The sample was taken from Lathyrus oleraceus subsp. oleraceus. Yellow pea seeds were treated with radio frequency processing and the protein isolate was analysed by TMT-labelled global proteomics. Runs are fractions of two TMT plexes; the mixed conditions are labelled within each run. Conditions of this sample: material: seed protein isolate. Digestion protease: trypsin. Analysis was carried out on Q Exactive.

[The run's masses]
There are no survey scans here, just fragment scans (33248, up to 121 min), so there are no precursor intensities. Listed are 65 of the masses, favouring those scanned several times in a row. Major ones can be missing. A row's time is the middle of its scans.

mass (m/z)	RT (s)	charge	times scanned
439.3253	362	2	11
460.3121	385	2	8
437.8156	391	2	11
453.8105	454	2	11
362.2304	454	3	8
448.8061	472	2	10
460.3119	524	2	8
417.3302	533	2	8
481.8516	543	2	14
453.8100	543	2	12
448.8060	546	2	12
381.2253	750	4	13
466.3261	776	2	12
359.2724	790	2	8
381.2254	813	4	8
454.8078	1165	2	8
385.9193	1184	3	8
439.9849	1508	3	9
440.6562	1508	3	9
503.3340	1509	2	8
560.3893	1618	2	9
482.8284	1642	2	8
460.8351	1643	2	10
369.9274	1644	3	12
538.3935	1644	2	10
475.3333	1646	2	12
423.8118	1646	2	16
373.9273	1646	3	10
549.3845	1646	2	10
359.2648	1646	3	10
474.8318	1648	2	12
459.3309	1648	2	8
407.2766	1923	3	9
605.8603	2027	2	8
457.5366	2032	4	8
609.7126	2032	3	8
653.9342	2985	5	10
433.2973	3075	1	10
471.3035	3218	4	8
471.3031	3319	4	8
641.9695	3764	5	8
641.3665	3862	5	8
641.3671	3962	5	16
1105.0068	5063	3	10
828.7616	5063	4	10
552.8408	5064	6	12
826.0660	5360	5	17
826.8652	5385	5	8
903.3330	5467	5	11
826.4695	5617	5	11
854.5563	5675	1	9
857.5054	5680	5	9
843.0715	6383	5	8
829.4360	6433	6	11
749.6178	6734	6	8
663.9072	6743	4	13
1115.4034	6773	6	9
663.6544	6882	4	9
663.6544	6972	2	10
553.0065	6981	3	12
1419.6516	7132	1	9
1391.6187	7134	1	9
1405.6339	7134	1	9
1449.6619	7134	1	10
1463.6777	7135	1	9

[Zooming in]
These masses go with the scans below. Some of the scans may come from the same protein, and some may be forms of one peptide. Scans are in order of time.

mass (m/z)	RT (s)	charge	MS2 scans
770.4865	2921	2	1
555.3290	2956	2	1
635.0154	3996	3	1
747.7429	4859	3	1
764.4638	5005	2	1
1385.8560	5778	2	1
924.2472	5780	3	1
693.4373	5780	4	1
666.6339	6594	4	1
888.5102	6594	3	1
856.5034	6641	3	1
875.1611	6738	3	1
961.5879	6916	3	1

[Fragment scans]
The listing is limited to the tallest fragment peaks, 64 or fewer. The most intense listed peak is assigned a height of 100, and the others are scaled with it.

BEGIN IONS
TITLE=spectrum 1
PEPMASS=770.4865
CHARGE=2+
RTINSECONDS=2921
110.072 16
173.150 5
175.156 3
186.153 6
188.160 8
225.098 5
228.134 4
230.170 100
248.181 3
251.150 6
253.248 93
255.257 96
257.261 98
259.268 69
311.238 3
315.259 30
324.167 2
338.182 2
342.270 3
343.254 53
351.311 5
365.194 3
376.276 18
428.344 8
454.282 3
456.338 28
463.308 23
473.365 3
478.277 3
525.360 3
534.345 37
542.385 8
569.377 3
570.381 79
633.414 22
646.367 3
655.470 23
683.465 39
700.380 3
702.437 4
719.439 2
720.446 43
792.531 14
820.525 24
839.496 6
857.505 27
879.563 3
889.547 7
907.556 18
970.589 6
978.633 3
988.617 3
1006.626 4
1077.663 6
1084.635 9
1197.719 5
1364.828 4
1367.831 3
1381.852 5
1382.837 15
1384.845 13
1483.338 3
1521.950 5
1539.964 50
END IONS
Hits:
1. [TMT6plex]-LLNLHSVASK[TMT6plex] (99%)
Source protein: Ferritin (KIW84_021040, A0A9D4YB96)
Marked peaks: 230.170 intact tag, 570.381 b3, 343.254 b1, 1539.964 parent, 720.446 y5, 683.465 b4, 534.345 y3, 315.259 a1, 456.338 b2, 857.505 y6, 820.525 b5, 463.308 y2, 655.470 a4, 633.414 y4, 376.276 y1, 907.556 b6, 110.072 immonium H, 792.531 a5, 1084.635 y8, 542.385 a3, 428.344 a2, 889.547 b6-H2O, 839.496 y6-H2O, 970.589 y7, 1077.663 b8, 251.150 int(LH), 1197.719 y9, 225.098 int(HS), 228.134 int(LN), 1006.626 b7, 702.437 y5-H2O, 365.194 int(NLH), 978.633 a7, 478.277 int(LNLH), 454.282 b6^2+, 879.563 a6, 988.617 b7-H2O, 324.167 int(HSV), 338.182 int(LHS)

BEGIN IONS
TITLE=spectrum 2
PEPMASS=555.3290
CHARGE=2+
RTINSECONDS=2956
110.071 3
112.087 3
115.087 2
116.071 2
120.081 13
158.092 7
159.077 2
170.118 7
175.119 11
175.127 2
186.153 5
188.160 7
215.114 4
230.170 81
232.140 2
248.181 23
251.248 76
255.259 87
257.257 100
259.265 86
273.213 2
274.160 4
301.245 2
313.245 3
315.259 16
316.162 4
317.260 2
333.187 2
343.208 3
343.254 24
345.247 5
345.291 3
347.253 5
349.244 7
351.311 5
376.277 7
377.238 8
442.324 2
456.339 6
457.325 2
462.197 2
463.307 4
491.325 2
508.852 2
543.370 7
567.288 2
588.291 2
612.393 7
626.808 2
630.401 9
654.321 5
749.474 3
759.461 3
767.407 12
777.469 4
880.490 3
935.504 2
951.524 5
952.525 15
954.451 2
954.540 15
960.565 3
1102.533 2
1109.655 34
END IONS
Hits:
1. [TMT6plex]-IISSFTGR (99%)
Source protein: ATP-dependent Clp protease proteolytic subunit (KIW84_024125, A0A9D4YKP0)
Marked peaks: 230.170 intact tag, 1109.655 parent, 343.254 b1, 315.259 a1, 120.081 immonium F, 767.407 y7, 175.119 y1, 630.401 b4, 158.092 y1-NH3, 612.393 b4-H2O, 543.370 b3, 456.339 b2, 654.321 y6, 215.114 y2-NH3, 316.162 y3-NH3, 777.469 b5, 759.461 b5-H2O, 749.474 a5, 112.087 immonium R-NH3, 567.288 y5, 333.187 y3, 232.140 y2

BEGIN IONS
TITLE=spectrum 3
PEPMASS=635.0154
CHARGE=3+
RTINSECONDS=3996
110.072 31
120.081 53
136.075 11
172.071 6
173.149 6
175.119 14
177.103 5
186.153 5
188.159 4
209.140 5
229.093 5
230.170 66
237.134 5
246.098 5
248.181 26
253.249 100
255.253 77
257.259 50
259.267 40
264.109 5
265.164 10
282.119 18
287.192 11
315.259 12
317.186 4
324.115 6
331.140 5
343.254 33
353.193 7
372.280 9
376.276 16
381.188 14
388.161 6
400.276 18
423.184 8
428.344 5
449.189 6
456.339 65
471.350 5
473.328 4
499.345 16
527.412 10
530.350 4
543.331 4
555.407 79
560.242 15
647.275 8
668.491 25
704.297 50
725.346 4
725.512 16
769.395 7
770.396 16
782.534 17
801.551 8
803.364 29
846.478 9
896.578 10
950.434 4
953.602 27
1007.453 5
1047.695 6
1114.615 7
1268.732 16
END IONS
Hits:
1. [+229.1629]-LLVLGGNGFVGSHVC[+45.9877]R (90%)
Source protein: NAD(P)-binding domain-containing protein (KIW84_051155, A0A9D5ADC7)
Marked peaks: 555.407 b3, 230.170 intact tag, 456.339 b2, 120.081 immonium F, 704.297 y6, 343.254 b1, 110.072 immonium H, 803.364 y7, 953.602 b8, 668.491 b4, 282.119 int(GSH), 782.534 b6, 725.512 b5, 560.242 y4, 381.188 int(VGSH), 175.119 y1, 315.259 a1, 896.578 b7, 527.412 a3, 423.184 y3, 647.275 y5, 324.115 y2, 172.071 int(GN), 229.093 int(GGN), 209.140 int(HV-CO), 428.344 a2, 264.109 int(GSH-H2O), 237.134 int(HV), 1007.453 y9, 950.434 y8

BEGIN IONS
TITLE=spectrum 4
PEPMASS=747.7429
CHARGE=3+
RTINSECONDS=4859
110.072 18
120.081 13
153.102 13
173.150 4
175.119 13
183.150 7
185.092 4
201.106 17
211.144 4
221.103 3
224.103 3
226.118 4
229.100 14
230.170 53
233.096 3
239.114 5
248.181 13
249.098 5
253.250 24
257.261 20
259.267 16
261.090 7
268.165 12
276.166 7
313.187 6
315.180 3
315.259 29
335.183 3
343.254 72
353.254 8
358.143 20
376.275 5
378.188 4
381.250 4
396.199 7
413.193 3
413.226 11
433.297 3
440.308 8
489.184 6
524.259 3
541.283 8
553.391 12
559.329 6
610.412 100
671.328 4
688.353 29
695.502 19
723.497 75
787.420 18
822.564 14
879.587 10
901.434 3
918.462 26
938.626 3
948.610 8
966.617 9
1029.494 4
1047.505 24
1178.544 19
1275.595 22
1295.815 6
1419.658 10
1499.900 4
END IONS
Hits:
1. [TMT6plex]-IPLGIVGSPMEMVFQHTR (99%)
Source protein: NAD(P)-binding domain-containing protein (KIW84_051155, A0A9D5ADC7)
Marked peaks: 610.412 b4, 723.497 b5, 343.254 b1, 230.170 intact tag, 315.259 a1, 688.353 y5, 918.462 y7, 1047.505 y8, 1275.595 y10, 358.143 int(PME), 695.502 a5, 1178.544 y9, 110.072 immonium H, 787.420 y6, 201.106 int(PM-CO), 822.564 b6, 229.100 int(PM), 120.081 immonium F, 175.119 y1, 553.391 b3, 268.165 int(PLG), 413.226 y3, 1419.658 y12, 879.587 b7, 966.617 b8, 541.283 y4, 948.610 b8-H2O, 440.308 b2, 396.199 y3-NH3, 261.090 int(ME), 183.150 int(PL-CO), 276.166 y2, 489.184 int(PMEM), 239.114 int(HT), 381.250 int(PLGI), 211.144 int(PL), 1029.494 y8-H2O, 671.328 y5-NH3, 185.092 int(SP), 413.193 int(FQH), 221.103 int(HT-H2O), 938.626 a8, 524.259 y8^2+, 233.096 int(ME-CO), 901.434 y7-NH3

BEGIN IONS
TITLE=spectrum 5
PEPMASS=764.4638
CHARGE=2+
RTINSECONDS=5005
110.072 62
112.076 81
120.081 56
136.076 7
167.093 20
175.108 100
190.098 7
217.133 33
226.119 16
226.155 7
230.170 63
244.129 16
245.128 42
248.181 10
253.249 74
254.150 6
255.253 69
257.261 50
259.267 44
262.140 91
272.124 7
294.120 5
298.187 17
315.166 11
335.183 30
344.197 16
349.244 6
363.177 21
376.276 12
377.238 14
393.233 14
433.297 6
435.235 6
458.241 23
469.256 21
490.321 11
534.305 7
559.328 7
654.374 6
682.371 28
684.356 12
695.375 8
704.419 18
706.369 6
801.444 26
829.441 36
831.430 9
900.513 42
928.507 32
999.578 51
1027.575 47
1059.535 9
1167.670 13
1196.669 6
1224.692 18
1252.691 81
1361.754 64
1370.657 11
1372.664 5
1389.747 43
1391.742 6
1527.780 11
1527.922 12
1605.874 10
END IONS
Hits:
1. [TMT6plex]-FLVDIFTSK[TMT6plex] (90%)
Source protein: HECT-type E3 ubiquitin transferase (KIW84_022051, A0A9D4YBI5)
Marked peaks: 230.170 intact tag, 120.081 immonium F, 704.419 b4, 377.238 b1, 376.276 y1, 1527.922 parent, 490.321 b2, 349.244 a1

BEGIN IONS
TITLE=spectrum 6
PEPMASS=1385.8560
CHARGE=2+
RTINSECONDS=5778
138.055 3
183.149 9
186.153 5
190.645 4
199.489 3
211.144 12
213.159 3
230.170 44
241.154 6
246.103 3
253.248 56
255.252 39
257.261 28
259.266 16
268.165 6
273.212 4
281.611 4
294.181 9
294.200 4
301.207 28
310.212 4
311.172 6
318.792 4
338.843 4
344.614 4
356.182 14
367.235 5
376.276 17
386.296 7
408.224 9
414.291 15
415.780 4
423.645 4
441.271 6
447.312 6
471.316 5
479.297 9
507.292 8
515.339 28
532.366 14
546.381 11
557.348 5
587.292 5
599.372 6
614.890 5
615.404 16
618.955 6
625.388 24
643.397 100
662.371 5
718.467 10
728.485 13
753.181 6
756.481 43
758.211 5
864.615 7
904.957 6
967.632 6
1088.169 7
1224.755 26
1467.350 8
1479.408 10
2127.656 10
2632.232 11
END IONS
Hits:
1. [TMT6plex]-ALTQIPLVGPLLTPPVNVTAVAK[TMT6plex] (90%)
Source protein: NAD(P)-binding domain-containing protein (KIW84_051155, A0A9D5ADC7)
Marked peaks: 643.397 b4, 230.170 intact tag, 756.481 b5, 301.207 b1, 515.339 b3, 1224.755 y10, 625.388 b4-H2O, 376.276 y1, 615.404 a4, 414.291 b2, 728.485 a5, 546.381 y3, 718.467 y5, 294.181 int(PPV), 408.224 int(PPVN), 507.292 int(PPVNV), 386.296 a2, 447.312 y2, 311.172 int(PVN), 268.165 int(GPL), 367.235 int(PLVG), 310.212 int(PLV), 273.212 a1

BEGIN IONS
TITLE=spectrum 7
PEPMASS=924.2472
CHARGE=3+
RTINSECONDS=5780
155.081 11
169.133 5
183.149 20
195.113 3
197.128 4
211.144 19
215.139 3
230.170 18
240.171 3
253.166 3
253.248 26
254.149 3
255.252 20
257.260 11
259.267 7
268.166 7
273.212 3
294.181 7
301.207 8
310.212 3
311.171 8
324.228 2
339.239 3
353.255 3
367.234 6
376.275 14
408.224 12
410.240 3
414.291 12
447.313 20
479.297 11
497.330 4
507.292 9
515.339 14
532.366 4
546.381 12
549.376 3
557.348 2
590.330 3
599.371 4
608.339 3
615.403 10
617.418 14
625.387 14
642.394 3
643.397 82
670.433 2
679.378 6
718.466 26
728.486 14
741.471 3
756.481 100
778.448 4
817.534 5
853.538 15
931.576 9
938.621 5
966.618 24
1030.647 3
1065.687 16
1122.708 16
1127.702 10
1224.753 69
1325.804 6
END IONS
The same neutral mass as scan 6, at another charge and at about the same time. Recurring here: that scan's b3, b4, b5, y1, y2, y3, y5 and y10.
Hits:
1. [TMT6plex]-ALTQIPLVGPLLTPPVNVTAVAK[TMT6plex] (99%)
Source protein: NAD(P)-binding domain-containing protein (KIW84_051155, A0A9D5ADC7)
Marked peaks: 756.481 b5, 643.397 b4, 1224.753 y10, 718.466 y5, 966.618 b7, 183.149 int(IP-CO), 447.313 y2, 211.144 int(IP), 230.170 intact tag, 1122.708 b9, 1065.687 b8, 853.538 b6, 376.275 y1, 515.339 b3, 625.387 b4-H2O, 617.418 y4, 728.486 a5, 546.381 y3, 408.224 int(PPVN), 414.291 b2, 155.081 int(GP), 615.403 a4, 1127.702 y9, 507.292 int(PPVNV), 931.576 y7, 301.207 b1, 311.171 int(PVN), 294.181 int(PPV), 268.166 int(GPL), 367.234 int(PLVG), 1325.804 y11, 938.621 a7, 817.534 y6, 169.133 int(PV-CO), 497.330 b3-H2O, 197.128 int(PV), 254.149 int(VGP), 1030.647 y8, 215.139 int(LT), 310.212 int(PLV), 273.212 a1, 410.240 int(PVNV), 608.339 int(PPVNVT), 195.113 int(PP), 324.228 int(IPL)

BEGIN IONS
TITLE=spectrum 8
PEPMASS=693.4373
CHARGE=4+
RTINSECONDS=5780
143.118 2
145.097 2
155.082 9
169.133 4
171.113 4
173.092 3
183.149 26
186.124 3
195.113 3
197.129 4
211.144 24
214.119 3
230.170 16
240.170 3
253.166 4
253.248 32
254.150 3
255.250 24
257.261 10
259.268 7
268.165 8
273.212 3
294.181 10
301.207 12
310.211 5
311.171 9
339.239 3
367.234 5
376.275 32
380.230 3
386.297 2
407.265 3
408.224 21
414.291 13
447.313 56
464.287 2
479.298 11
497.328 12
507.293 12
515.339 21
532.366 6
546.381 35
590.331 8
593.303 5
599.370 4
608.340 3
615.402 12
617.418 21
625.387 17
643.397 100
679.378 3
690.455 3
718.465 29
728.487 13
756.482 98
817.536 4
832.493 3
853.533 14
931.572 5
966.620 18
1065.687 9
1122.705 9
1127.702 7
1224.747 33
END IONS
Same neutral mass as scan 7, in a different charge state and at about the same time. Recurring here: scan 7's y2, y3, y4, y5, y6, y7, y9 and y10.
Hits:
1. [TMT6plex]-ALTQIPLVGPLLTPPVNVTAVAK[TMT6plex] (99%)
Source protein: NAD(P)-binding domain-containing protein (KIW84_051155, A0A9D5ADC7)
Marked peaks: 643.397 b4, 756.482 b5, 447.313 y2, 546.381 y3, 1224.747 y10, 376.275 y1, 718.465 y5, 183.149 int(IP-CO), 211.144 int(IP), 617.418 y4, 515.339 b3, 408.224 int(PPVN), 966.620 b7, 625.387 b4-H2O, 230.170 intact tag, 853.533 b6, 728.487 a5, 414.291 b2, 615.402 a4, 507.293 int(PPVNV), 497.328 b3-H2O, 301.207 b1, 294.181 int(PPV), 155.082 int(GP), 311.171 int(PVN), 1065.687 b8, 1122.705 b9, 268.165 int(GPL), 1127.702 y9, 367.234 int(PLVG), 310.211 int(PLV), 931.572 y7, 197.129 int(PV), 817.536 y6, 171.113 int(AV), 169.133 int(PV-CO), 608.340 int(PPVNVT), 186.124 int(VN-CO), 173.092 int(TA), 214.119 int(VN), 254.150 int(VGP), 273.212 a1, 195.113 int(PP), 145.097 int(TA-CO), 143.118 int(AV-CO), 464.287 int(PLVGP), 386.297 a2

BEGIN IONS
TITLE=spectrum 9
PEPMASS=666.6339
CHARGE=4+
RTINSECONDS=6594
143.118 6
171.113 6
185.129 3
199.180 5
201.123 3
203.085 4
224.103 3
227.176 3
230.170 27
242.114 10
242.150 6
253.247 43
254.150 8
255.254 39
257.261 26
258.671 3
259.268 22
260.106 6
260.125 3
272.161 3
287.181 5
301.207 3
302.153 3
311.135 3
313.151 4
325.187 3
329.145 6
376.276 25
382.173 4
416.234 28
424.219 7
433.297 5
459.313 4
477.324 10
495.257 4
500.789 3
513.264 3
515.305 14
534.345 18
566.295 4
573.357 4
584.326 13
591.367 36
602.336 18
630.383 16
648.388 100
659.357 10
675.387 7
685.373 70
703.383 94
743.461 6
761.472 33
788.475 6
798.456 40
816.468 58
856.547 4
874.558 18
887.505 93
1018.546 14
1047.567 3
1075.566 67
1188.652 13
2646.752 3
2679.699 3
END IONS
Hits:
1. [TMT6plex]-ADVSTIAMGIAASTASIILGGGTK[TMT6plex] (99%)
Source protein: ATP-dependent Clp protease proteolytic subunit (KIW84_024125, A0A9D4YKP0)
Marked peaks: 648.388 y5, 703.383 b5, 887.505 b7, 685.373 b5-H2O, 1075.566 b9, 816.468 b6, 798.456 b6-H2O, 591.367 y4, 761.472 y6, 416.234 b2, 230.170 intact tag, 376.276 y1, 874.558 y7, 534.345 y3, 602.336 b4, 630.383 y5-H2O, 1018.546 b8, 515.305 b3, 1188.652 b10, 584.326 b4-H2O, 242.114 int(AST-H2O), 477.324 y2, 254.150 int(ASI-H2O), 675.387 a5, 242.150 int(GIA), 788.475 a6, 143.118 int(GI-CO), 260.106 int(AMG), 743.461 y6-H2O, 171.113 int(GI), 287.181 y4-H2O^2+, 199.180 int(II-CO), 459.313 y2-H2O, 203.085 int(AM), 856.547 y7-H2O, 573.357 y10^2+, 1047.567 a9, 301.207 b1, 258.671 y3-H2O^2+, 185.129 int(IA), 227.176 int(II), 272.161 int(ASI), 302.153 int(MGI), 260.125 int(AST), 201.123 int(SI)

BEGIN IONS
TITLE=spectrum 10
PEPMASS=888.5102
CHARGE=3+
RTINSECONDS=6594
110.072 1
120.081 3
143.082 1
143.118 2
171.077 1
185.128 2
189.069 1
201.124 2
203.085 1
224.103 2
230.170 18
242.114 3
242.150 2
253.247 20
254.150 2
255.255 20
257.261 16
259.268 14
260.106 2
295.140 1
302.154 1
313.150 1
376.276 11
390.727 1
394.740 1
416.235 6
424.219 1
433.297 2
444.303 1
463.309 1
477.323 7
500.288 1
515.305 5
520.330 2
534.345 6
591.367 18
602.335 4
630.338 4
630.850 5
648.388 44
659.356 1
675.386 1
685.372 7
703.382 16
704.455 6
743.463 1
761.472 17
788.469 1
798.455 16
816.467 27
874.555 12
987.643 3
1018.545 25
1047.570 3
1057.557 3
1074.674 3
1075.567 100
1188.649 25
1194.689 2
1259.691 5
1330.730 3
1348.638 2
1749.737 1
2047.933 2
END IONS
Same neutral mass as scan 9, in a different charge state and at about the same time. Recurring here: that scan's b10, y1, y2, y3, y4, y5, y6 and y7.
Hits:
1. [TMT6plex]-ADVSTIAMGIAASTASIILGGGTK[TMT6plex] (99%)
Source protein: ATP-dependent Clp protease proteolytic subunit (KIW84_024125, A0A9D4YKP0)
Marked peaks: 1075.567 b9, 648.388 y5, 816.467 b6, 1018.545 b8, 1188.649 b10, 591.367 y4, 230.170 intact tag, 761.472 y6, 798.455 b6-H2O, 703.382 b5, 874.555 y7, 376.276 y1, 685.372 b5-H2O, 477.323 y2, 534.345 y3, 416.235 b2, 1259.691 b11, 515.305 b3, 602.335 b4, 987.643 y8, 1057.557 b9-H2O, 1047.570 a9, 1330.730 b12, 1074.674 y9, 242.150 int(GIA), 185.128 int(IA), 260.106 int(AMG), 201.124 int(SI), 743.463 y6-H2O, 203.085 int(AM), 143.082 int(AA), 788.469 a6, 675.386 a5, 302.154 int(MGI), 189.069 int(MG)

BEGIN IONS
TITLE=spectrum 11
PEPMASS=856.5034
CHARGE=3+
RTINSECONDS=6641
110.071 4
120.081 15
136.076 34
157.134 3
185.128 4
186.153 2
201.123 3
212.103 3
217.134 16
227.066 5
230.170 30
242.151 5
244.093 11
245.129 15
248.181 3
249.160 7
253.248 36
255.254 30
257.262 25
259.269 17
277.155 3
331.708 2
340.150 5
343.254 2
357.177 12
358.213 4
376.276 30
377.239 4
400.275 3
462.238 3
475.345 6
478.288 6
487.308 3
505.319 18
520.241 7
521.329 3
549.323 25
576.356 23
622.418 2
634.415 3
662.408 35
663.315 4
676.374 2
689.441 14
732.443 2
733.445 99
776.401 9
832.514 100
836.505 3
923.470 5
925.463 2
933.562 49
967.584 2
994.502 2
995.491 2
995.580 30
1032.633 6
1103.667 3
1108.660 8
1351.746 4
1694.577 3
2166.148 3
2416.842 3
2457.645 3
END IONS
Hits:
1. [TMT6plex]-FTAIAVYLQDIAVPFLAEK[TMT6plex] (99%)
Source protein: Chalcone-flavonone isomerase family protein (KIW84_066409, A0A9D5ABK6)
Marked peaks: 832.514 b6, 733.445 b5, 933.562 y6, 662.408 b4, 136.076 immonium Y, 230.170 intact tag, 376.276 y1, 995.580 b7, 549.323 b3, 576.356 y3, 505.319 y2, 217.134 int(PF-CO), 245.129 int(PF), 120.081 immonium F, 689.441 y4, 357.177 int(LQD), 244.093 int(QD), 1108.660 b8, 249.160 int(YL-CO), 520.241 int(YLQD), 478.288 b2, 1032.633 y7, 242.151 int(LQ), 377.239 b1, 358.213 int(PFL), 185.128 int(AI), 1351.746 b10, 277.155 int(YL), 1103.667 y8, 521.329 a3, 836.505 y5, 634.415 a4, 157.134 int(AI-CO), 487.308 y2-H2O, 967.584 a7

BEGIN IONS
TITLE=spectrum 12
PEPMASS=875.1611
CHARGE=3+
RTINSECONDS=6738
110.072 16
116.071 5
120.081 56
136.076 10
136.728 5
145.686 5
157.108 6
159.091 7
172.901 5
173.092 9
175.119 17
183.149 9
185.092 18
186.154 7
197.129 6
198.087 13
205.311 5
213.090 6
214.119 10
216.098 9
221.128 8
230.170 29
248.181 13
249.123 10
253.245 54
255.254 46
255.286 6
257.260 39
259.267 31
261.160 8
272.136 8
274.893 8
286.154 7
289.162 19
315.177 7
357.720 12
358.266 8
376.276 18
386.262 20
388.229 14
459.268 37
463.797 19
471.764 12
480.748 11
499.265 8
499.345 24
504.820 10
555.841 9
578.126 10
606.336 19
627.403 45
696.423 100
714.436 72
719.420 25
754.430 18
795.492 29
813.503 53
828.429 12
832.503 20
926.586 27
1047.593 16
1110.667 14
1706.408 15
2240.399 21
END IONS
Hits:
1. [TMT6plex]-GVIQSVLTTFEATSQLLFAVNR (99%)
Source protein: HECT-type E3 ubiquitin transferase (KIW84_022051, A0A9D4YBI5)
Marked peaks: 696.423 b5-H2O, 714.436 b5, 120.081 immonium F, 813.503 b6, 627.403 b4, 459.268 y4, 230.170 intact tag, 795.492 b6-H2O, 926.586 b7, 719.420 y6, 499.345 b3, 832.503 y7, 386.262 b2, 289.162 y2, 606.336 y5, 175.119 y1, 1047.593 y9, 388.229 y3, 1110.667 b9-H2O, 198.087 int(QS-H2O), 249.123 int(TF), 214.119 int(VN), 173.092 int(AT), 216.098 int(QS), 261.160 int(LF), 358.266 a2, 221.128 int(TF-CO), 272.136 y2-NH3, 157.108 y1-H2O

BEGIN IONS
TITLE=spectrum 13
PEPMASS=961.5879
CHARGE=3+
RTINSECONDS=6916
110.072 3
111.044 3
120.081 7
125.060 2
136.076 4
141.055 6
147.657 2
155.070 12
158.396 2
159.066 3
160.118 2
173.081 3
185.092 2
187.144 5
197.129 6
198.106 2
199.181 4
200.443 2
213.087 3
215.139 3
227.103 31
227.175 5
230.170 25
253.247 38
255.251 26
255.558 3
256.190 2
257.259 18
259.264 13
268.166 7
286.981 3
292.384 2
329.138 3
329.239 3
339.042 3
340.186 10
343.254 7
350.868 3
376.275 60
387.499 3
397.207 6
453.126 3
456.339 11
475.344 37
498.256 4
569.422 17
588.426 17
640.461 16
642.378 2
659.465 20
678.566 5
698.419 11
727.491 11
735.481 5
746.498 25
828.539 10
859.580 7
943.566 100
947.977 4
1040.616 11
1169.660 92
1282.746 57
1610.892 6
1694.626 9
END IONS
Hits:
1. [TMT6plex]-LLLASTDPEIIIATLETLSALVK[TMT6plex] (99%)
Source protein: a variant or close relative of HECT-type E3 ubiquitin transferase (KIW84_022051, A0A9D4YBI5)
Marked peaks: 943.566 b7, 1169.660 b9, 376.275 y1, 1282.746 b10, 475.344 y2, 227.103 int(PE), 230.170 intact tag, 746.498 y5, 659.465 y4, 569.422 b3, 588.426 y3, 640.461 b4, 1040.616 b8, 456.339 b2, 727.491 b5, 828.539 b6, 340.186 int(PEI), 859.580 y6, 343.254 b1, 197.129 int(TL-H2O), 187.144 int(TL-CO), 227.175 int(LL), 199.181 int(LL-CO), 213.087 int(DP), 215.139 int(TL), 185.092 int(DP-CO)

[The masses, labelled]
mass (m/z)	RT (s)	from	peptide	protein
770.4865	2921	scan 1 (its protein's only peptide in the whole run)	[TMT6plex]-LLNLHSVASK[TMT6plex]	Ferritin (A0A9D4YB96) (rests on one peptide)
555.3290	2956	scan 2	[TMT6plex]-IISSFTGR	ATP-dependent Clp protease proteolytic subunit (A0A9D4YKP0)
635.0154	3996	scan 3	[+229.1629]-LLVLGGNGFVGSHVC[+45.9877]R	NAD(P)-binding domain-containing protein (A0A9D5ADC7)
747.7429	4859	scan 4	[TMT6plex]-IPLGIVGSPMEMVFQHTR	NAD(P)-binding domain-containing protein (A0A9D5ADC7)
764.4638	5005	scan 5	[TMT6plex]-FLVDIFTSK[TMT6plex]	HECT-type E3 ubiquitin transferase (A0A9D4YBI5)
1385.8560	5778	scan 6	[TMT6plex]-ALTQIPLVGPLLTPPVNVTAVAK[TMT6plex]	NAD(P)-binding domain-containing protein (A0A9D5ADC7)
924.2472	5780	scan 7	[TMT6plex]-ALTQIPLVGPLLTPPVNVTAVAK[TMT6plex]	NAD(P)-binding domain-containing protein (A0A9D5ADC7)
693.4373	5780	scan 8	[TMT6plex]-ALTQIPLVGPLLTPPVNVTAVAK[TMT6plex]	NAD(P)-binding domain-containing protein (A0A9D5ADC7)
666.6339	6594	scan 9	[TMT6plex]-ADVSTIAMGIAASTASIILGGGTK[TMT6plex]	ATP-dependent Clp protease proteolytic subunit (A0A9D4YKP0)
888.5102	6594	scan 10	[TMT6plex]-ADVSTIAMGIAASTASIILGGGTK[TMT6plex]	ATP-dependent Clp protease proteolytic subunit (A0A9D4YKP0)
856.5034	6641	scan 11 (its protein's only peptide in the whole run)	[TMT6plex]-FTAIAVYLQDIAVPFLAEK[TMT6plex]	Chalcone-flavonone isomerase family protein (A0A9D5ABK6) (rests on one peptide)
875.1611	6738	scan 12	[TMT6plex]-GVIQSVLTTFEATSQLLFAVNR	HECT-type E3 ubiquitin transferase (A0A9D4YBI5)
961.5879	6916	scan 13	[TMT6plex]-LLLASTDPEIIIATLETLSALVK[TMT6plex]	a variant or close relative of HECT-type E3 ubiquitin transferase (A0A9D4YBI5)

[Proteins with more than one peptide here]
- Scans 2, 9 and 10: 2 peptides of ATP-dependent Clp protease proteolytic subunit (KIW84_024125, A0A9D4YKP0). These scans cover residues 155-178 and 222-229 of its 297 residues.
- Scans 3, 4, 6, 7 and 8: 3 peptides of NAD(P)-binding domain-containing protein (KIW84_051155, A0A9D5ADC7). These scans cover residues 62-77 and 220-260 of its 290 residues.
- Scans 5, 12 and 13: 3 peptides of HECT-type E3 ubiquitin transferase (KIW84_022051, A0A9D4YBI5) or of its close relatives.